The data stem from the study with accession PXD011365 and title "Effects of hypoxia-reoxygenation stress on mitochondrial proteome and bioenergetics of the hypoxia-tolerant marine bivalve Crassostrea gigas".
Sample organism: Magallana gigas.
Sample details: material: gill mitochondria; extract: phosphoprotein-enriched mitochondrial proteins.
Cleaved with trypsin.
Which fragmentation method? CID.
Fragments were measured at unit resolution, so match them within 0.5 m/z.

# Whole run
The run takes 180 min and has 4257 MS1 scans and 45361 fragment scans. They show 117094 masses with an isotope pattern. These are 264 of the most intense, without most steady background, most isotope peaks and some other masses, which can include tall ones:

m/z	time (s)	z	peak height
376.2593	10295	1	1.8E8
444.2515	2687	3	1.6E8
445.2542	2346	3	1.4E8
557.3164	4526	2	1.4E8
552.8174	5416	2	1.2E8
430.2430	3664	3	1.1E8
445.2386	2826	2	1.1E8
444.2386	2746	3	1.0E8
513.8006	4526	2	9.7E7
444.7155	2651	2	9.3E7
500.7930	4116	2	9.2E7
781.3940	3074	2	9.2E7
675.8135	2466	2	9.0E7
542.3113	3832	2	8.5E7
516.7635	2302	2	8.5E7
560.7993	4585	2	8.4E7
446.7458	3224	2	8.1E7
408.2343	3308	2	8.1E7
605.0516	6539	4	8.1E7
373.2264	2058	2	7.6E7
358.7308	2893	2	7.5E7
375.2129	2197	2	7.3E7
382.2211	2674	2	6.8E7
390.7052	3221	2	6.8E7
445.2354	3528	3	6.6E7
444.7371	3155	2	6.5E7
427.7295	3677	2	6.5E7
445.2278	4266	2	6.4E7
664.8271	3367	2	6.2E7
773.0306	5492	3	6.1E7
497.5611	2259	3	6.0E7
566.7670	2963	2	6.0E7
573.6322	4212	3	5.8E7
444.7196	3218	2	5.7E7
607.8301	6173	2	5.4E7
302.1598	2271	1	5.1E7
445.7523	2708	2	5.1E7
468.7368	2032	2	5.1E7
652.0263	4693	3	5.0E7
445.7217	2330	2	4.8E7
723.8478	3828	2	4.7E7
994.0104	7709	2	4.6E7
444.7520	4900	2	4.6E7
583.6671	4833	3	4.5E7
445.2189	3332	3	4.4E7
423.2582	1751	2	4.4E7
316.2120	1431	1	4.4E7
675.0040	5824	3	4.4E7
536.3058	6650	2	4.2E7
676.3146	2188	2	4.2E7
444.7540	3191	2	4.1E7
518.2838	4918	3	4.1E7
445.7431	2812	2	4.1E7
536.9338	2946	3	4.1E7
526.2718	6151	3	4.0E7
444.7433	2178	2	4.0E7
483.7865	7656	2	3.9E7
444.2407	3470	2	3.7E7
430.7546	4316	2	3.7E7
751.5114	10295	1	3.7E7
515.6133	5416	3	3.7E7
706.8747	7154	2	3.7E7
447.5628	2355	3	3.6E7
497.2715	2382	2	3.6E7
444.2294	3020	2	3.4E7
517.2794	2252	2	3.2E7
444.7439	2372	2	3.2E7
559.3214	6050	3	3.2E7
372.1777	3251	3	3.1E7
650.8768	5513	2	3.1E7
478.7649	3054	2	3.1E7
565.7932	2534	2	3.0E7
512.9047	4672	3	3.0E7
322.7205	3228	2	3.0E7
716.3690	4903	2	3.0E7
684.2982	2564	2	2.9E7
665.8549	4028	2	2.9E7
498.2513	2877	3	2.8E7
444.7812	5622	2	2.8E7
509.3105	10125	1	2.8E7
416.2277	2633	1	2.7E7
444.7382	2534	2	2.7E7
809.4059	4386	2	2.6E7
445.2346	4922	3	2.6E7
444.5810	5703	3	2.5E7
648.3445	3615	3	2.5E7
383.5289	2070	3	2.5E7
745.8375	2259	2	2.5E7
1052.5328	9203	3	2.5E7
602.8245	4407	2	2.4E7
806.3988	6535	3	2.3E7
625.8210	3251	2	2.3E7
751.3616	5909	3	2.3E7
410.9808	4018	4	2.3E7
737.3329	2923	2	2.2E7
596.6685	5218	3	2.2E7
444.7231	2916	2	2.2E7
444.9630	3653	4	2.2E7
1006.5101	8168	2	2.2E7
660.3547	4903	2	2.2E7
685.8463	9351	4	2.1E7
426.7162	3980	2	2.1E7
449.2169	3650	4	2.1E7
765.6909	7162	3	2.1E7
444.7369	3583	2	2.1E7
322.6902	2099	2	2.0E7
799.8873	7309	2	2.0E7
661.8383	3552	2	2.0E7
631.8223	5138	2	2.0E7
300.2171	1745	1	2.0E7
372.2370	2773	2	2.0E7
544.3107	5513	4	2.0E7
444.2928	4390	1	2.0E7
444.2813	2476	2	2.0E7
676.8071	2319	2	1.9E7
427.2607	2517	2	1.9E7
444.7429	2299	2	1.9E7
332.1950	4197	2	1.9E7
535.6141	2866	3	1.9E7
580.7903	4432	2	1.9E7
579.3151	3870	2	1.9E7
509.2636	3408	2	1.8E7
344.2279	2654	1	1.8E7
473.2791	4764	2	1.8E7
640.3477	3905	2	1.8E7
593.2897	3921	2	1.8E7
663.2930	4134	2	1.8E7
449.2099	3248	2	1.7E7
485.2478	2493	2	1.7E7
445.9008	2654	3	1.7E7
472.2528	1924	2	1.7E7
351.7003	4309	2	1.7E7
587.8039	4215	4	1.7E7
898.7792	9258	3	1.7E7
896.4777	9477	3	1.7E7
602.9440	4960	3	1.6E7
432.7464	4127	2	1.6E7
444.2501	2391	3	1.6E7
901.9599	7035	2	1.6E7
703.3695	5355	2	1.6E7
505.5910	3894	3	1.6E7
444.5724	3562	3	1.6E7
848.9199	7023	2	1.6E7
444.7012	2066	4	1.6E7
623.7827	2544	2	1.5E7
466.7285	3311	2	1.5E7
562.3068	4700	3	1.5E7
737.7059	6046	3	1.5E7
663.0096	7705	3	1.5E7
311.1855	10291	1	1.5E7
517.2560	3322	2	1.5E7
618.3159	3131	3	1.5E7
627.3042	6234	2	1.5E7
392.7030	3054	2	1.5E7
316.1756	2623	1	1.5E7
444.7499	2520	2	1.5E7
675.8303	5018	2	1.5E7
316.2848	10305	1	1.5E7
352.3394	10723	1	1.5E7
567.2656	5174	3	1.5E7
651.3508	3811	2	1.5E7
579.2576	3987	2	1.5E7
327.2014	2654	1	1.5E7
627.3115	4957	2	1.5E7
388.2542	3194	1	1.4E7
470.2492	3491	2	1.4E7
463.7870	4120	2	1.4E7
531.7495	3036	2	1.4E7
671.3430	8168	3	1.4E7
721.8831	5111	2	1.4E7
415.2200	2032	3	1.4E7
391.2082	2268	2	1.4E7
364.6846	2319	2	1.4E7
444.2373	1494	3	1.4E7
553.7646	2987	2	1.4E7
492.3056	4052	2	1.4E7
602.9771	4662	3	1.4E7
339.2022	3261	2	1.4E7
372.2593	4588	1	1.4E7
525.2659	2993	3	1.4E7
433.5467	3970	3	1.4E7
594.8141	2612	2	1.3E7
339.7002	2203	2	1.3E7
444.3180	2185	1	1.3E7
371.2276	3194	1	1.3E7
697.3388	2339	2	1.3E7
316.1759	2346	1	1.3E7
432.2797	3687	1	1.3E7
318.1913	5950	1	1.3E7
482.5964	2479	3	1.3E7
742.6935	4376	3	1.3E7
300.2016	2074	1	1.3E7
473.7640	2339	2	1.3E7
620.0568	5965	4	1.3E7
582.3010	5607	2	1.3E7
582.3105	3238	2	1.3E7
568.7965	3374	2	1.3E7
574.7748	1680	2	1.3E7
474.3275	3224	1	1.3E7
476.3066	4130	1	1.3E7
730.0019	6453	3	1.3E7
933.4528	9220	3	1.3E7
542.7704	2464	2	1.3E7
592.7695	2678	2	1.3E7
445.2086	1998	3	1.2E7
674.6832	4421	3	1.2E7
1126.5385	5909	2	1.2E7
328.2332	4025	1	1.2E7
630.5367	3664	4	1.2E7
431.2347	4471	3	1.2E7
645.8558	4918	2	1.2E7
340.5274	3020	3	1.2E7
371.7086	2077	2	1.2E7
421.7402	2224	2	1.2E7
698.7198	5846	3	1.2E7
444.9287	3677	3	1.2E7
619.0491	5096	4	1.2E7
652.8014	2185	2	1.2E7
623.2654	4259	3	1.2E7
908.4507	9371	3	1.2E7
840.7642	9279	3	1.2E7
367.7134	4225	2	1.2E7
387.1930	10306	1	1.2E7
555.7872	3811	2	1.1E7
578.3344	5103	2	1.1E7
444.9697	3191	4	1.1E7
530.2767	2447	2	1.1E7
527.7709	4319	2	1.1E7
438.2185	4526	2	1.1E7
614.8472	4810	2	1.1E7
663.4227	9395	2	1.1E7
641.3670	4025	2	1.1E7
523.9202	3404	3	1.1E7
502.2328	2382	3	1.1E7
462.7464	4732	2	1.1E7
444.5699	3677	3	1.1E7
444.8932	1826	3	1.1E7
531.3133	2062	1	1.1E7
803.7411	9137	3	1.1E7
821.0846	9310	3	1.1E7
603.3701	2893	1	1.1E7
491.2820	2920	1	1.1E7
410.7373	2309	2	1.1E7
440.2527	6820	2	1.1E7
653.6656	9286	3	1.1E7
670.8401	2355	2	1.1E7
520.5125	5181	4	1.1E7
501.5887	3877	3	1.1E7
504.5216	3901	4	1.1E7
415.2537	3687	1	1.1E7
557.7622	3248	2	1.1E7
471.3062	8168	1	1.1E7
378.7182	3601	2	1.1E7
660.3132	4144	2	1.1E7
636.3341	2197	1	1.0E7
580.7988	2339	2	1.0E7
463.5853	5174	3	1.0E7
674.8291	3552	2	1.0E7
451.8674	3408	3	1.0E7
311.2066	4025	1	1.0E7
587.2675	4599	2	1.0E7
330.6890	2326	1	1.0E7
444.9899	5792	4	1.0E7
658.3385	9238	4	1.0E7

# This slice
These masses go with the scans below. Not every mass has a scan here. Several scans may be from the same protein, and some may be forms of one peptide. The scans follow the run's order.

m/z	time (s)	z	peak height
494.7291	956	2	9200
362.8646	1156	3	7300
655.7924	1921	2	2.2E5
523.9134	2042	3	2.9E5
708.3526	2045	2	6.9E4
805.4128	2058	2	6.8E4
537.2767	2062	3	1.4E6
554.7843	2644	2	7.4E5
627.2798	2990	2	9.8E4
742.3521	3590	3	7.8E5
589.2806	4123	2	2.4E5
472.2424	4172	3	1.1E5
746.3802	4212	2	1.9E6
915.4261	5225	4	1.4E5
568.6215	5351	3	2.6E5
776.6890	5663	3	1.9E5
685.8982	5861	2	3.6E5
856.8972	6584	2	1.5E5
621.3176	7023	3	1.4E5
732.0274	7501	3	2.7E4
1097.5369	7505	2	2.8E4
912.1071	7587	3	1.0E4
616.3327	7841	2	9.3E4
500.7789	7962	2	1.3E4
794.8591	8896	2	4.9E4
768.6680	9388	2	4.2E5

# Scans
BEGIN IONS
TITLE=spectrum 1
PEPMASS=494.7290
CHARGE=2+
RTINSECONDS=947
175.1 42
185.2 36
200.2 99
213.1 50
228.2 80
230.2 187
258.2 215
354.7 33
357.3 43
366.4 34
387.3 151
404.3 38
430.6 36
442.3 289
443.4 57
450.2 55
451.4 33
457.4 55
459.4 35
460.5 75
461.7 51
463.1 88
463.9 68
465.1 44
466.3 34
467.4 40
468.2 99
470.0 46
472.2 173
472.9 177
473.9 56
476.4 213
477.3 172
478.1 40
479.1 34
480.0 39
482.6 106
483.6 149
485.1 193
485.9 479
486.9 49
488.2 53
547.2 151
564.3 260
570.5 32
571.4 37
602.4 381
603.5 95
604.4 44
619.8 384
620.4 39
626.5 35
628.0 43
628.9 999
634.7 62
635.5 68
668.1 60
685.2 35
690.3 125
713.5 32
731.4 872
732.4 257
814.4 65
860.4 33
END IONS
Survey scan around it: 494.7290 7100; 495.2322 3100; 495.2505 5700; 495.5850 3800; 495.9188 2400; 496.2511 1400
Ranking: unidentified

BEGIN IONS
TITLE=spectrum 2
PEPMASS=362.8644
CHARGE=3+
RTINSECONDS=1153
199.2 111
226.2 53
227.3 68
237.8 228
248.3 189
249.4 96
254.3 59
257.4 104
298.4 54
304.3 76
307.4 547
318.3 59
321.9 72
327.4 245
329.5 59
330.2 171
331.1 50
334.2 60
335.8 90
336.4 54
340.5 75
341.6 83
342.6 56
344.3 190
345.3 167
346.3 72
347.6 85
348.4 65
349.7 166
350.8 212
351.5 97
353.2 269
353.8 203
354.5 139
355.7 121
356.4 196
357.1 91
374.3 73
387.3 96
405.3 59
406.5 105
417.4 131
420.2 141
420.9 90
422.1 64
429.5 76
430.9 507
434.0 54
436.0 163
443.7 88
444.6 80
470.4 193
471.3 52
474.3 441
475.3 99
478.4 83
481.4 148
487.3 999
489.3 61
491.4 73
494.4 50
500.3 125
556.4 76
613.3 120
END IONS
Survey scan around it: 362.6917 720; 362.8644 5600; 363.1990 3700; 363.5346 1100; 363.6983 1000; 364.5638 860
Ranking:
1. LLRDDPETK (almost certain)
Ions assigned:
a2: 199.2
b2: 227.3
y4++: 237.8
y2: 248.3
b5++: 307.4
prec-H2O+++: 357.1
b7++: 420.2
y7++: 430.9
y4: 474.3
y4 iso1: 475.3
y8++: 487.3
b5: 613.3

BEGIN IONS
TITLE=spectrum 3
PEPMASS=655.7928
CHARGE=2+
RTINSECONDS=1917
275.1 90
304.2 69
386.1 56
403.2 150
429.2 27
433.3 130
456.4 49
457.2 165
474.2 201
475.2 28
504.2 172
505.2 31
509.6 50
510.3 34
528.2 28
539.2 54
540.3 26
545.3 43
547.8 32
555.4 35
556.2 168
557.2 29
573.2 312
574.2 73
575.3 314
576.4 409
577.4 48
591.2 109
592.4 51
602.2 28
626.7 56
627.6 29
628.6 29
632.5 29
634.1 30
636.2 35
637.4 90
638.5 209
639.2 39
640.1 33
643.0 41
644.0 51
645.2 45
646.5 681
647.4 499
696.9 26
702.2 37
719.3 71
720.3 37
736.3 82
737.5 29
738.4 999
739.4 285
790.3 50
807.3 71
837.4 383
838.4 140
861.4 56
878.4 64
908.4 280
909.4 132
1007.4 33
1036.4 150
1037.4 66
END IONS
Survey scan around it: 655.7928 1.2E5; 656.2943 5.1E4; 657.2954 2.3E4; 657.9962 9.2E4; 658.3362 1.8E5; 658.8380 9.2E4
Ranking:
1. C[Carbamidomethyl]NQAVYAAEER (almost certain)
Ions assigned:
b2: 275.1
y2: 304.2
b3-NH3: 386.1
b3: 403.2
y3: 433.3
b4-NH3: 457.2
b4: 474.2
b4 iso1: 475.2
y4: 504.2
y4 iso1: 505.2
a5: 545.3
b5-NH3: 556.2
b5: 573.2
b5 iso1: 574.2
y5: 575.3
prec-H2O++: 646.5
b6-NH3: 719.3
b6: 736.3
b6 iso1: 737.5
y6: 738.4
y6 iso1: 739.4
b7-NH3: 790.3
b7: 807.3
y7: 837.4
y7 iso1: 838.4
b8-NH3: 861.4
b8: 878.4
y8: 908.4
y8 iso1: 909.4
b9: 1007.4
y9: 1036.4
y9 iso1: 1037.4

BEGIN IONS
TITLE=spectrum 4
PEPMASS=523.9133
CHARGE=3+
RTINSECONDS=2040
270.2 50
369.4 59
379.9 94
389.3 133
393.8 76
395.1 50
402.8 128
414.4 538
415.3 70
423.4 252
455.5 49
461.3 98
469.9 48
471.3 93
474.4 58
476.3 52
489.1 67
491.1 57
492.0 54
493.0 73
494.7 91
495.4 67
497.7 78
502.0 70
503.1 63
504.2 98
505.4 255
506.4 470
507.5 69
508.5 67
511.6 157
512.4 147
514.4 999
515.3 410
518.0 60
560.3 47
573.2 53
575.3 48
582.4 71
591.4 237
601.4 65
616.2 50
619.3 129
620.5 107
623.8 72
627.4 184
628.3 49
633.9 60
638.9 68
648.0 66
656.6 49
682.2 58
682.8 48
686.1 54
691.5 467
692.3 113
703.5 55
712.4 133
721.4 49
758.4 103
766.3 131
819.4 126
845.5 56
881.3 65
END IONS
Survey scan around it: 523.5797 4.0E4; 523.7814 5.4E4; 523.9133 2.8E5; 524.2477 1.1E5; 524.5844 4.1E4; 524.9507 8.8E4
Ranking:
1. STKDKEDFDDIEK (almost certain)
Ions assigned:
y3: 389.3
b7++: 402.8
y11+++: 461.3
b8++: 476.3
y4: 504.2
b5: 560.3
b10++: 591.4
y5: 619.3
y10++: 627.4
b11++: 648.0
y11++: 691.5
b12++: 712.4
y6: 766.3
y7: 881.3

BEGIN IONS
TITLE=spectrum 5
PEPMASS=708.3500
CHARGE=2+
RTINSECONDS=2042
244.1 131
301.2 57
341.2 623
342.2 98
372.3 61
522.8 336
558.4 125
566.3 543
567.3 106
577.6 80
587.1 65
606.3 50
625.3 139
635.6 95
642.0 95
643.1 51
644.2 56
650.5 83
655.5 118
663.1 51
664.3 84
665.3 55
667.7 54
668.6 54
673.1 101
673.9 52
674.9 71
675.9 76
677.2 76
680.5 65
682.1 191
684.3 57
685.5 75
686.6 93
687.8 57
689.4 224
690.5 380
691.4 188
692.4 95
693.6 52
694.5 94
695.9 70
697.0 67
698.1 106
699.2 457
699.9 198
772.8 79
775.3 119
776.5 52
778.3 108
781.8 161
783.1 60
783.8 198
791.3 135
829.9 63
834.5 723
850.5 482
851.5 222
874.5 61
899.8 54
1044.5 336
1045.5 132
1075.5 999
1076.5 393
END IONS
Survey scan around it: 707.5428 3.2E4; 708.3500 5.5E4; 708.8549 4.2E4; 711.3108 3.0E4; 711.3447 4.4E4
Ranking: not identified

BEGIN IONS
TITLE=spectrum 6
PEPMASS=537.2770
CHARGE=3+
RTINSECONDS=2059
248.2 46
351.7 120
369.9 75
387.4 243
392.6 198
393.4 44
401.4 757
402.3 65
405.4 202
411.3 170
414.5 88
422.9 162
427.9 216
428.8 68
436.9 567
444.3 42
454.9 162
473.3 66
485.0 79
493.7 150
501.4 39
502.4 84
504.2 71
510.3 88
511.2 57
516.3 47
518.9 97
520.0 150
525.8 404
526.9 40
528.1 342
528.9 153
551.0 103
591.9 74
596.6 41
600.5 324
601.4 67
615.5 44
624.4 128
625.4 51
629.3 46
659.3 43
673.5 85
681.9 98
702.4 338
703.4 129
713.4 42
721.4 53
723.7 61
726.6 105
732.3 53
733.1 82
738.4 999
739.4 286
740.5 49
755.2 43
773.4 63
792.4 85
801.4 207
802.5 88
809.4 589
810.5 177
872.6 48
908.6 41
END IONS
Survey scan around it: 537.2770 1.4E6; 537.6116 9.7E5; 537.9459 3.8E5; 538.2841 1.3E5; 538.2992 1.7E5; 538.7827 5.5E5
Ranking:
1. TGSKDVNVANNVYTK (almost certain)
Ions assigned:
y2: 248.2
b7++: 351.7
b8++: 401.4
y7++: 405.4
y3: 411.3
b9-H2O++: 427.9
b9++: 436.9
y8++: 454.9
b10++: 493.7
y4: 510.3
b11++: 551.0
b12++: 600.5
y5: 624.4
y5 iso1: 625.4
b13++: 681.9
b7: 702.4
b7 iso1: 703.4
y6-NH3: 721.4
y13++: 726.6
b14++: 732.3
y6: 738.4
y6 iso1: 739.4
y7-NH3: 792.4
b8: 801.4
b8 iso1: 802.5
y7: 809.4
y7 iso1: 810.5
b9: 872.6
y8: 908.6

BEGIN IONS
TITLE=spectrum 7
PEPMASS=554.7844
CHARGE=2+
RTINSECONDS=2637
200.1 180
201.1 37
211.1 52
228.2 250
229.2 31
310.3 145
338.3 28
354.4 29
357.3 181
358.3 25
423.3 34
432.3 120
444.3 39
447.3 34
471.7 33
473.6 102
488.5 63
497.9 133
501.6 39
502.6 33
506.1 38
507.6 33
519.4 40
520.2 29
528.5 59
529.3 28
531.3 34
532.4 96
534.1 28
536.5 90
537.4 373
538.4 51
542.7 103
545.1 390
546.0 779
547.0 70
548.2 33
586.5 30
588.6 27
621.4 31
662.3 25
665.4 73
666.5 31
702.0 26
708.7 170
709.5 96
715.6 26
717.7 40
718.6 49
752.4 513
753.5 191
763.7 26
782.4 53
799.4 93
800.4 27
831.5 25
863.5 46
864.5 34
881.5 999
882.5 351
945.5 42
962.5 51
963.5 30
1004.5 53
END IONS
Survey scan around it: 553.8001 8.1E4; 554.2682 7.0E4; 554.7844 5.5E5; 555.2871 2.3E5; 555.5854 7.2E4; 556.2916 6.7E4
Ranking:
1. NLESQNLYK (almost certain)
Ions assigned:
a2: 200.1
b2-NH3: 211.1
b2: 228.2
y2: 310.3
b3: 357.3
b3 iso1: 358.3
y3: 423.3
y7-H2O++: 432.3
b4: 444.3
y8++: 497.9
y4-H2O: 519.4
y4: 537.4
y4 iso1: 538.4
prec-H2O++: 546.0
y5: 665.4
y5 iso1: 666.5
y6: 752.4
y6 iso1: 753.5
b7-NH3: 782.4
b7: 799.4
b7 iso1: 800.4
y7-H2O: 863.5
y7: 881.5
y7 iso1: 882.5
b8-NH3: 945.5
b8: 962.5
b8 iso1: 963.5

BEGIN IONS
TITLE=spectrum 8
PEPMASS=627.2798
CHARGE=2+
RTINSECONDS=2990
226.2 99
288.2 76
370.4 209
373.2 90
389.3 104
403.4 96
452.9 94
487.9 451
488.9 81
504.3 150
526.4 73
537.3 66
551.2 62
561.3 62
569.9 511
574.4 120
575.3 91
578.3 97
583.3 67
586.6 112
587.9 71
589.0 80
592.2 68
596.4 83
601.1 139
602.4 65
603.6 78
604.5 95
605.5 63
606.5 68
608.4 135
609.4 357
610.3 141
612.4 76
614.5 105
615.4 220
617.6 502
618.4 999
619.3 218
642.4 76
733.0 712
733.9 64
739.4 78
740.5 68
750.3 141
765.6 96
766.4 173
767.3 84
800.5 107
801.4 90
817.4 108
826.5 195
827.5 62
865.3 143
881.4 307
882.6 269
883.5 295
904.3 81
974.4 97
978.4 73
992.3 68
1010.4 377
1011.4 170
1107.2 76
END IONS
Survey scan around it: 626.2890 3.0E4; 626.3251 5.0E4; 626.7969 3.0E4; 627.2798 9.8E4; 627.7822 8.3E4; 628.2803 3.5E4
Compared with scan 4, this peptide measures about 316.17 Da lighter. Shared peaks include scan 4's y3, y4, y5, y6 and y7.
Ranking:
1. DKEDFDDIEK (almost certain)
Ions assigned:
b2-H2O: 226.2
b3: 373.2
y3: 389.3
y4: 504.3
y9++: 569.9
y5-NH3: 602.4
prec-H2O++: 618.4
y5: 619.3
b6: 750.3
y6: 766.4
y6 iso1: 767.3
b7: 865.3
y7: 881.4
b8: 978.4
y8-H2O: 992.3
y8: 1010.4
y8 iso1: 1011.4

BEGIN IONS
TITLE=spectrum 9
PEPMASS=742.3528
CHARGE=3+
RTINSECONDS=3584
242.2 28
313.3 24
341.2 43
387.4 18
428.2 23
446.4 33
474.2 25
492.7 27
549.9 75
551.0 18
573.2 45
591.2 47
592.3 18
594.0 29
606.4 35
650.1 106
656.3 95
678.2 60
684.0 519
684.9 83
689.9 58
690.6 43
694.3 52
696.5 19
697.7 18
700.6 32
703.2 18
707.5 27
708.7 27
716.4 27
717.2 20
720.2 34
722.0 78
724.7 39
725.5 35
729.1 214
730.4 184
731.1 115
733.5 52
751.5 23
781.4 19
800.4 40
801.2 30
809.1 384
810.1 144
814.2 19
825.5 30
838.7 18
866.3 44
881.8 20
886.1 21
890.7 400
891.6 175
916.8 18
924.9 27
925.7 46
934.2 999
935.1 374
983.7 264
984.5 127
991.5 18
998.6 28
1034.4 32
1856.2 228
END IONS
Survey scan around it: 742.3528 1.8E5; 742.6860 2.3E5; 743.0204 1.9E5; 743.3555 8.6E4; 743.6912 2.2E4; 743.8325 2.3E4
Ranking:
1. TGTVSYC[Carbamidomethyl]GTSLNC[Carbamidomethyl]QHIAVTR (almost certain)
Ions assigned:
b3-H2O: 242.2
b4-H2O: 341.2
y8++: 492.7
y9++: 549.9
b6-H2O: 591.2
b6-H2O iso1: 592.3
y10++: 606.4
y11++: 650.1
y17+++: 656.3
y18-H2O+++: 684.0
y18+++: 689.9
y6: 696.5
y12++: 700.6
y13++: 729.1
y14++: 809.1
y15++ or b16++: 890.7
y16++: 934.2
y17++: 983.7
y18++: 1034.4

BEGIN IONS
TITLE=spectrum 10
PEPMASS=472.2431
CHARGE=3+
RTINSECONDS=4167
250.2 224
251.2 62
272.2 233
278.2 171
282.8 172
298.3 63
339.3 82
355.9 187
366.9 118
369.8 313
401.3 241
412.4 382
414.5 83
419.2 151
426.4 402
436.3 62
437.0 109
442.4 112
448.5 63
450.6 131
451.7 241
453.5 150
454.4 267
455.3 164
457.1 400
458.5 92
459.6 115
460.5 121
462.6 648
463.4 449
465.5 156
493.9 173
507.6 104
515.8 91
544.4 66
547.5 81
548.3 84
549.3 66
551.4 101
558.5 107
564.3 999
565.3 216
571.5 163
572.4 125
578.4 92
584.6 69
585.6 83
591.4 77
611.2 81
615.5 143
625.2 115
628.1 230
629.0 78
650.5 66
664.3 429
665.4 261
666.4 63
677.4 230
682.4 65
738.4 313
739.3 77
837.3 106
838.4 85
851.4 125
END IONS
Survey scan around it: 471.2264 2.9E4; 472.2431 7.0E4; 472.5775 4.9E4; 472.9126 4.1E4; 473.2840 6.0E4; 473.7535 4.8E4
Ranking:
1. VLHDIC[Carbamidomethyl]IYEPR (almost certain)
Ions assigned:
y2: 272.2
y4++: 282.8
y5++: 339.3
b6++: 369.8
y3: 401.3
y6++: 419.2
b7++: 426.4
y4: 564.3
y4 iso1: 565.3
b5: 578.4
y5: 677.4
b6: 738.4
b6 iso1: 739.3
y6: 837.3
b7: 851.4

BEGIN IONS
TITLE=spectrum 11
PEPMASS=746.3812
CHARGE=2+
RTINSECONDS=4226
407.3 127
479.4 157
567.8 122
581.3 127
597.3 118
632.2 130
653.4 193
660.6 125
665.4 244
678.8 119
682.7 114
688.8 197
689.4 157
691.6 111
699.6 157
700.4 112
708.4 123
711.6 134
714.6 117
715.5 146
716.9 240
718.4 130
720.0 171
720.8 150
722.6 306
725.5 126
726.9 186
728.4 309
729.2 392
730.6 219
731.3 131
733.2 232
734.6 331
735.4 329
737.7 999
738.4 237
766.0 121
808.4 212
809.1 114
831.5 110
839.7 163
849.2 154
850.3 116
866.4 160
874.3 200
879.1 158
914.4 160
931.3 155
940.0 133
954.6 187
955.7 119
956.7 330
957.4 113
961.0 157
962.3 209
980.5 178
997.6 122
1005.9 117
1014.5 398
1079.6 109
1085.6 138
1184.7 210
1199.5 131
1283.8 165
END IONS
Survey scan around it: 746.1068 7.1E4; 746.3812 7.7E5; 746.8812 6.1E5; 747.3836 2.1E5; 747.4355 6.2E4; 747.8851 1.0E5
Ranking: unassigned

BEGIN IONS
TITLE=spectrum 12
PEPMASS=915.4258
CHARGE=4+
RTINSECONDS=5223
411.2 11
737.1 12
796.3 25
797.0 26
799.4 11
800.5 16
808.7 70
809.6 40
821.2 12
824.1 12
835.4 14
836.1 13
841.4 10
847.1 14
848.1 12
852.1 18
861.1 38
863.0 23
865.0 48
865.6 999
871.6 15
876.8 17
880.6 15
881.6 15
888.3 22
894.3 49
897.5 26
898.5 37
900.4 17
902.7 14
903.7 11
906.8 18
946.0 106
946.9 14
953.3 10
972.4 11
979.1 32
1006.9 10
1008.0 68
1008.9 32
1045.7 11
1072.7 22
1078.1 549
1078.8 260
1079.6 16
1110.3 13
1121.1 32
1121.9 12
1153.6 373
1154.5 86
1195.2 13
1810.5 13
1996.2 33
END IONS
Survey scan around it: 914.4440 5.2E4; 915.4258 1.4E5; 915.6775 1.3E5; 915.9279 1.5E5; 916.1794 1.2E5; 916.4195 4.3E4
Ranking: no reliable match

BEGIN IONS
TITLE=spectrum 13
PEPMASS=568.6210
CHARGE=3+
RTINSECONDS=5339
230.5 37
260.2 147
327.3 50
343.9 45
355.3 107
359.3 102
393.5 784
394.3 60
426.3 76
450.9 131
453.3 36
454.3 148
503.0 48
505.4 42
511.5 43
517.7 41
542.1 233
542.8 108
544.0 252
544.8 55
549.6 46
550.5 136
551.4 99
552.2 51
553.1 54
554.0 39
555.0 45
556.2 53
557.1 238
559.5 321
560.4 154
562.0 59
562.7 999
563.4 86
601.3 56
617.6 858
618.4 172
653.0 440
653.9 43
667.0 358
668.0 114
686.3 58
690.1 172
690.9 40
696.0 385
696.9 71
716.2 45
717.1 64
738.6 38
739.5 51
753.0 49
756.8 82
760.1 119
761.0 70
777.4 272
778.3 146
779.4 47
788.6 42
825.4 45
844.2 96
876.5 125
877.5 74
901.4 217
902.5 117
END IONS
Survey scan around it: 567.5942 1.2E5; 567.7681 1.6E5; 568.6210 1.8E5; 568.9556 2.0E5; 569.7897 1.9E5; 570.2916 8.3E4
Ranking:
1. QGSVVFWDVPERER (almost certain)
Ions assigned:
y6++: 393.5
y7++: 450.9
b5-H2O: 453.3
b5-NH3: 454.3
y8++: 544.0
prec-H2O+++: 562.7
b6-NH3: 601.3
y9++: 617.6
y10++: 667.0
y5: 686.3
y12++: 760.1
y13++: 788.6
b8-H2O: 901.4
b8-H2O iso1: 902.5

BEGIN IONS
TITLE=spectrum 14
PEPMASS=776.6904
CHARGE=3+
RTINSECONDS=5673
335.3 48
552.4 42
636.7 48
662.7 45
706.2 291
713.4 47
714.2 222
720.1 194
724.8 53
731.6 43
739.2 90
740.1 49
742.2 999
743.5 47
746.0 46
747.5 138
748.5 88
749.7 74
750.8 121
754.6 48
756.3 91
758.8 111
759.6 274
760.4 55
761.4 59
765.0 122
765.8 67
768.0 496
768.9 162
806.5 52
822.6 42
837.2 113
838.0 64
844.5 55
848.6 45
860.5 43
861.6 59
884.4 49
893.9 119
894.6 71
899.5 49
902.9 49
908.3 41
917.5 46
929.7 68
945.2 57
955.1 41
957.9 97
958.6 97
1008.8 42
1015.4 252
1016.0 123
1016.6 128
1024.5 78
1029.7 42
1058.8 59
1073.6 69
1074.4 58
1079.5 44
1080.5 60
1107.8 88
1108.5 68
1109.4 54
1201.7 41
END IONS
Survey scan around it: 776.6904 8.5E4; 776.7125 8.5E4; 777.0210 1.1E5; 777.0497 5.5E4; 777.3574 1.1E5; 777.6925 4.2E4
Ranking: no peptide assigned

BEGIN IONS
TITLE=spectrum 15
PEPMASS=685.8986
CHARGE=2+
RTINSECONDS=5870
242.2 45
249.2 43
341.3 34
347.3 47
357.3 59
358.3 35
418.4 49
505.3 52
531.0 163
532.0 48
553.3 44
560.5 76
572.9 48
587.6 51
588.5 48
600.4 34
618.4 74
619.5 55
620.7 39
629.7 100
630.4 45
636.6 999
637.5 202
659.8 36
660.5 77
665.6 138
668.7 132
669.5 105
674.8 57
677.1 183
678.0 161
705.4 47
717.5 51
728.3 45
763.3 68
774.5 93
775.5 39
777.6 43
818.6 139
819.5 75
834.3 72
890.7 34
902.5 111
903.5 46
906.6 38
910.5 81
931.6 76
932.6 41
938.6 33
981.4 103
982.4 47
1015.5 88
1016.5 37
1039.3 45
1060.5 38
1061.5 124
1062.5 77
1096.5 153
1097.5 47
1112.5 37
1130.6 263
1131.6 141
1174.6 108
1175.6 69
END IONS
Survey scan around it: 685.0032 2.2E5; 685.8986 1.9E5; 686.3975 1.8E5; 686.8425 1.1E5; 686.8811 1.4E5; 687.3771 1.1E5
Ranking:
1. VPGGEITVLSLASK (almost certain)
Ions assigned:
y4: 418.4
y5: 505.3
y10++: 531.0
b6: 553.3
y6-H2O: 600.4
y6: 618.4
y13++: 636.6
prec-H2O++: 677.1
y7: 717.5
y8: 818.6
y8 iso1: 819.5
y9: 931.6
y9 iso1: 932.6
y10: 1060.5
y12: 1174.6
y12 iso1: 1175.6

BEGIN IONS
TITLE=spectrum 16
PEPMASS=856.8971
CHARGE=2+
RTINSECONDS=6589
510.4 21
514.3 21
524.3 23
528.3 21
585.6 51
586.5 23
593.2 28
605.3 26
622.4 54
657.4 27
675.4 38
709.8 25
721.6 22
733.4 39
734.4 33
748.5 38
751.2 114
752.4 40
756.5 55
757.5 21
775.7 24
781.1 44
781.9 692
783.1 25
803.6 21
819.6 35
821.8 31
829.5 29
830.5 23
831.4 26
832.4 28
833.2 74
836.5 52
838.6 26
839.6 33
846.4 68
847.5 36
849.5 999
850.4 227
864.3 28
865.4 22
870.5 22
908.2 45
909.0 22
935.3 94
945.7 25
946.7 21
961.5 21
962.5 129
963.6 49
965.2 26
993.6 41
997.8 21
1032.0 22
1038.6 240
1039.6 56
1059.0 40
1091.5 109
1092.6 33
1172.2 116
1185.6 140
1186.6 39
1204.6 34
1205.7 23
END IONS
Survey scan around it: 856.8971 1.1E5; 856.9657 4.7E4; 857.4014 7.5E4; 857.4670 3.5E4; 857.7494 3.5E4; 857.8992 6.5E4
Ranking:
1. GC[Carbamidomethyl]YQLEIPGGNAMFR (almost certain)
Ions assigned:
y4: 524.3
b5-NH3: 605.3
b5: 622.4
b6-H2O: 733.4
b6: 751.2
y8-NH3: 832.4
b7-H2O: 846.4
b7-H2O iso1: 847.5
y8: 849.5
y8 iso1: 850.4
b8: 961.5
y9: 962.5
y9 iso1: 963.6
y10: 1091.5
y10 iso1: 1092.6
y11: 1204.6
y11 iso1: 1205.7

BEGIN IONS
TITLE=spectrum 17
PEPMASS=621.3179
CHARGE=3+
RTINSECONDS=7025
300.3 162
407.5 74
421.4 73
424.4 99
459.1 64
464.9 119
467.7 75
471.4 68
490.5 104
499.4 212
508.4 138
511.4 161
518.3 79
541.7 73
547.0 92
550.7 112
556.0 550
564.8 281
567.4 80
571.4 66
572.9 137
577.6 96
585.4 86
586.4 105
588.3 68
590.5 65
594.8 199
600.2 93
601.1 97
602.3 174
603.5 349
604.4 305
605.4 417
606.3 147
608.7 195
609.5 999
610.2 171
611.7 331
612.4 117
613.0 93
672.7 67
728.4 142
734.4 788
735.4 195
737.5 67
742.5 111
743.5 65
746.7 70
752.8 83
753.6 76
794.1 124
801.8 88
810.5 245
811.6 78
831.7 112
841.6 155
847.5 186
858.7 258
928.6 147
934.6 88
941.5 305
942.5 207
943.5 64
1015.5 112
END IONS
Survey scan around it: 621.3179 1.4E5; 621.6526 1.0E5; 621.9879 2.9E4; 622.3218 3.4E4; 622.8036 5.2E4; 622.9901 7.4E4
Ranking:
1. AEIREELSSLESEIEK (almost certain)
Ions assigned:
b5++: 300.3
b7++: 421.4
y7++: 424.4
b8++: 464.9
y8++: 467.7
b9-H2O++: 499.4
b9++: 508.4
y9++: 511.4
y4: 518.3
b10-H2O++: 556.0
b10++: 564.8
a5: 571.4
y5-NH3: 588.3
y5: 605.4
y5 iso1: 606.3
b6: 728.4
y6: 734.4
y6 iso1: 735.4
b13++: 737.5
b14++: 794.1
y14++: 831.7
b7: 841.6
y7: 847.5
b15++: 858.7
b8: 928.6
y8: 934.6
b9: 1015.5

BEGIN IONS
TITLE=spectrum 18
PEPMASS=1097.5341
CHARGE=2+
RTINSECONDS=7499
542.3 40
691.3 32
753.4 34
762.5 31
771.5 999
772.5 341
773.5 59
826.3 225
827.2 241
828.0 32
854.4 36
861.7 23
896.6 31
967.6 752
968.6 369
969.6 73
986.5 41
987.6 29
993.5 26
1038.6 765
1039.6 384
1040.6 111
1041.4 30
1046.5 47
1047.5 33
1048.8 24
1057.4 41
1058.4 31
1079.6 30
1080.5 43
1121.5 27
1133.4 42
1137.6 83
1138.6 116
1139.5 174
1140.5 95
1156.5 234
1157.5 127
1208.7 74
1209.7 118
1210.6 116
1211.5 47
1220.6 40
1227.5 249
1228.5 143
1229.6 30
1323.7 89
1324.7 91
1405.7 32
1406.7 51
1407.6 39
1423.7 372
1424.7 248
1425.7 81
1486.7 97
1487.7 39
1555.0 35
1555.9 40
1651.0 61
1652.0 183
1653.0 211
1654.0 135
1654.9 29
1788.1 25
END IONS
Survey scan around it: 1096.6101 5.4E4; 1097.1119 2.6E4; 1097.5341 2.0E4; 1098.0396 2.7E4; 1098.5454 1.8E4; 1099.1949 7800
Ranking:
1. YNEMGLYDAVAPVPPGIMTR (highly likely)
Ions assigned:
b6-NH3: 691.3
y7-H2O: 753.4
y7: 771.5
y7 iso1: 772.5
b7-NH3: 854.4
y9: 967.6
y9 iso1: 968.6
b8: 986.5
b8 iso1: 987.6
y10: 1038.6
y10 iso1: 1039.6
b9: 1057.4
b9 iso1: 1058.4
y11: 1137.6
b10-H2O: 1138.6
b10-NH3: 1139.5
b10-NH3 iso1: 1140.5
b10: 1156.5
b10 iso1: 1157.5
y12: 1208.7
b11-H2O: 1209.7
b11: 1227.5
b11 iso1: 1228.5
y13: 1323.7
b12: 1324.7
b13-H2O: 1405.7
b13-NH3: 1406.7
b13-NH3 iso1: 1407.6
b13: 1423.7
b13 iso1: 1424.7
y14: 1486.7
y14 iso1: 1487.7

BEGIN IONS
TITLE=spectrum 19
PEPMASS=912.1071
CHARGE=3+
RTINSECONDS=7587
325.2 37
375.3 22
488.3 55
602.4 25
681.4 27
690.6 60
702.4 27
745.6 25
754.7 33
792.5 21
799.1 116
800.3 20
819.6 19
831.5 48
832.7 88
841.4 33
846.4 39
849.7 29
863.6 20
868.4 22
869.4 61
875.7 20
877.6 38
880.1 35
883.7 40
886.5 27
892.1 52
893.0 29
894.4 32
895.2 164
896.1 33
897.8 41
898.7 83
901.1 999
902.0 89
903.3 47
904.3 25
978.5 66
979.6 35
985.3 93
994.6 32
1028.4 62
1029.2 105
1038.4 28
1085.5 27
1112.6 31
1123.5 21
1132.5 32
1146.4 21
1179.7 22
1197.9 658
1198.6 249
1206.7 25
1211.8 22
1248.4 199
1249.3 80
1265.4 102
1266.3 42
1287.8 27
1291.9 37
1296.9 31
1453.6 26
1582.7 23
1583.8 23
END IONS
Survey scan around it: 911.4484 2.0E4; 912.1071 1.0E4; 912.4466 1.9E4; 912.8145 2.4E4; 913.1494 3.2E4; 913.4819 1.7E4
Ranking: no reliable match

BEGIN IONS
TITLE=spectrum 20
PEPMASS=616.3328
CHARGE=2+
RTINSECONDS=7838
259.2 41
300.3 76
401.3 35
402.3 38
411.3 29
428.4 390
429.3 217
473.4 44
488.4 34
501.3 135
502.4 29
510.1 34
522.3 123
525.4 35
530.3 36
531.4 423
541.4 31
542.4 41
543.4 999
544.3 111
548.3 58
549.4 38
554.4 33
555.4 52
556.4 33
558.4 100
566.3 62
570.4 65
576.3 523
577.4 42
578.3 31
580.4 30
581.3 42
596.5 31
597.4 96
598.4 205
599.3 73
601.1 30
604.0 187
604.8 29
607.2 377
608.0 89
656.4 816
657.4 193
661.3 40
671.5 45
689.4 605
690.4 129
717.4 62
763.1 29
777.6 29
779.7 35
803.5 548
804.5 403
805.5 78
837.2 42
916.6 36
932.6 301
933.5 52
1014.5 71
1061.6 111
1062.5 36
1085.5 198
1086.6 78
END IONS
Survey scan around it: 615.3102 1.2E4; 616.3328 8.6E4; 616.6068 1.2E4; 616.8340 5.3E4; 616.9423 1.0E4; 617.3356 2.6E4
Ranking:
1. GIEEFIDPLAK (almost certain)
Ions assigned:
b3: 300.3
a4: 401.3
y7++: 402.3
b4-H2O: 411.3
y4: 428.4
b4: 429.3
y9-H2O++: 522.3
y5-H2O: 525.4
y9++: 531.4
y5: 543.4
y5 iso1: 544.3
b5-H2O: 558.4
b5: 576.3
b5 iso1: 577.4
prec-H2O++: 607.2
y6: 656.4
y6 iso1: 657.4
b6: 689.4
b6 iso1: 690.4
y7: 803.5
y8: 932.6
y8 iso1: 933.5
b9: 1014.5
y9: 1061.6
y9 iso1: 1062.5
b10: 1085.5
b10 iso1: 1086.6

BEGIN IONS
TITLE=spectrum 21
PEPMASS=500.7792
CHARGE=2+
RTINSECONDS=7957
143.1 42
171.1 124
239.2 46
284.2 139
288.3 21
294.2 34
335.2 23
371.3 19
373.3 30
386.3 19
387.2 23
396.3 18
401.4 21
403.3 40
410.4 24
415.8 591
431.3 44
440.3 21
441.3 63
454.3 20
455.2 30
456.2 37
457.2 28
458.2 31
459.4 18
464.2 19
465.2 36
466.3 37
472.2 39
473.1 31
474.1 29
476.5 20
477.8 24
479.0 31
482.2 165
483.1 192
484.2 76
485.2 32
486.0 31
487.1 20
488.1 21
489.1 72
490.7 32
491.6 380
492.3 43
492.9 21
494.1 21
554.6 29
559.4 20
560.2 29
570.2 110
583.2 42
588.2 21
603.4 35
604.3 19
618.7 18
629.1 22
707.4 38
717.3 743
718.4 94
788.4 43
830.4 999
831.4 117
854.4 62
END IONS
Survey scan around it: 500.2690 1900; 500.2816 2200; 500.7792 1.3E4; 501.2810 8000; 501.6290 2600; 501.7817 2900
Ranking:
1. GIIFEFFK (almost certain)
Ions assigned:
a2: 143.1
b2: 171.1
b3: 284.2
y2: 294.2
y6++: 415.8
b4: 431.3
y3: 441.3
prec-H2O++: 491.6
b5: 560.2
y4: 570.2
b6: 707.4
y5: 717.3
y5 iso1: 718.4
y6: 830.4
y6 iso1: 831.4
b7: 854.4

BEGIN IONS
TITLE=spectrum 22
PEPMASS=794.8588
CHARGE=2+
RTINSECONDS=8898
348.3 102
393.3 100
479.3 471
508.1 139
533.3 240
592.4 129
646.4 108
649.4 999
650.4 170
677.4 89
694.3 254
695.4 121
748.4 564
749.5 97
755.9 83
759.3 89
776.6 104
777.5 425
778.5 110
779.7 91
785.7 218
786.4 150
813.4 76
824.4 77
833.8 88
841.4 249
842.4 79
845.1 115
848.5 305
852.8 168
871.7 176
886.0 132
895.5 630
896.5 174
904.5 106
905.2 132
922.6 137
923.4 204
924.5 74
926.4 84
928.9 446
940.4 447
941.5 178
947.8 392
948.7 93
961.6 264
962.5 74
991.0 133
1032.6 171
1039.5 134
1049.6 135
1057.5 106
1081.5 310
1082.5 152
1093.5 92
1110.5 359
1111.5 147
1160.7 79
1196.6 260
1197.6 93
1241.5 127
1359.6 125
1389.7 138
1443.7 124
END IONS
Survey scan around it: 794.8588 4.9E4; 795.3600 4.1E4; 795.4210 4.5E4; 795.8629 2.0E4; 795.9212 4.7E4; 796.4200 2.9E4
Ranking:
1. NDYDWFVGIMNSK (almost certain)
Ions assigned:
y3: 348.3
b3: 393.3
y4: 479.3
b4: 508.1
y5: 592.4
y6: 649.4
y6 iso1: 650.4
b5: 694.3
b5 iso1: 695.4
y7: 748.4
y7 iso1: 749.5
a6: 813.4
b6-NH3: 824.4
b6: 841.4
b6 iso1: 842.4
y8: 895.5
y8 iso1: 896.5
b7-NH3: 923.4
b7-NH3 iso1: 924.5
b7: 940.4
b7 iso1: 941.5
y9: 1081.5
y9 iso1: 1082.5
b9-NH3: 1093.5
b9: 1110.5
b9 iso1: 1111.5
y10: 1196.6
y10 iso1: 1197.6
b10: 1241.5
y11: 1359.6

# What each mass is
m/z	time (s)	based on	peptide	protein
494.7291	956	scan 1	unassigned	-
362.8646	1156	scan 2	LLRDDPETK	Integrin alpha second immunoglobulin-like domain-containing protein (A0A8W8M8W7)
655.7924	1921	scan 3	C[Carbamidomethyl]NQAVYAAEER	LIM zinc-binding domain-containing protein (A0A8W8NFU0)
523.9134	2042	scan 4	STKDKEDFDDIEK	Integrin alpha second immunoglobulin-like domain-containing protein (A0A8W8M8W7)
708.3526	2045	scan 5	unassigned	-
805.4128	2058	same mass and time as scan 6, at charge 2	TGSKDVNVANNVYTK	Integrin alpha second immunoglobulin-like domain-containing protein (A0A8W8M8W7)
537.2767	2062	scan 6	TGSKDVNVANNVYTK	Integrin alpha second immunoglobulin-like domain-containing protein (A0A8W8M8W7)
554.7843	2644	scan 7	NLESQNLYK	DUF155 domain-containing protein (A0A8W8KCY6)
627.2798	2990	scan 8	DKEDFDDIEK	Integrin alpha second immunoglobulin-like domain-containing protein (A0A8W8M8W7)
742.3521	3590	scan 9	TGTVSYC[Carbamidomethyl]GTSLNC[Carbamidomethyl]QHIAVTR	Integrin alpha second immunoglobulin-like domain-containing protein (A0A8W8M8W7)
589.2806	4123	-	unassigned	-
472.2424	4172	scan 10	VLHDIC[Carbamidomethyl]IYEPR	Large ribosomal subunit protein bL20m (A0A8W8K8H3)
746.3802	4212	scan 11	unassigned	-
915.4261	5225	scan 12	unassigned	-
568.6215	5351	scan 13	QGSVVFWDVPERER	DUF155 domain-containing protein (A0A8W8KCY6)
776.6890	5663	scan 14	unassigned	-
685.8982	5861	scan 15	VPGGEITVLSLASK	Mitochondrial import receptor subunit TOM40-like protein 1 (A0A8W8KUA5)
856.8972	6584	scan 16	GC[Carbamidomethyl]YQLEIPGGNAMFR	Mitochondrial import receptor subunit TOM40-like protein 1 (A0A8W8KUA5)
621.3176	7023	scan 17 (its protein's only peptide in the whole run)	AEIREELSSLESEIEK	Bcl-2-like protein 13 (K1PB60) (rests on one peptide)
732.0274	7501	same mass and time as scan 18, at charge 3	YNEMGLYDAVAPVPPGIMTR	Large ribosomal subunit protein bL20m (A0A8W8K8H3)
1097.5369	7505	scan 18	YNEMGLYDAVAPVPPGIMTR	Large ribosomal subunit protein bL20m (A0A8W8K8H3)
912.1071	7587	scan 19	unassigned	-
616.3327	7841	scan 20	GIEEFIDPLAK	Afadin (A0A8W8J542)
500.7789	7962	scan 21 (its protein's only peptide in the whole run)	GIIFEFFK	Heat shock 70 kDa protein 12A (A0A8W8KQA8) (rests on one peptide)
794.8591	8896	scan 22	NDYDWFVGIMNSK	DUF155 domain-containing protein (A0A8W8KCY6)
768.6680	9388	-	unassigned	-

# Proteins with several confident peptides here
- Scans 2, 4, 6, 8 and 9: 5 peptides of Integrin alpha second immunoglobulin-like domain-containing protein (A0A8W8M8W7, Magallana gigas). These scans cover residues 68-87, 748-762, 1021-1033 and 1111-1119 of its 1121 residues.
- Scans 7, 13 and 22: 3 peptides of DUF155 domain-containing protein (A0A8W8KCY6, Magallana gigas). These scans cover residues 180-188, 220-233 and 442-454 of its 458 residues.
- Scans 10 and 18: 2 peptides of Large ribosomal subunit protein bL20m (A0A8W8K8H3, Magallana gigas). These scans cover residues 111-121 and 134-153 of its 179 residues.
- Scans 15 and 16: 2 peptides of Mitochondrial import receptor subunit TOM40-like protein 1 (A0A8W8KUA5, Magallana gigas). These scans cover residues 223-236 and 286-300 of its 349 residues.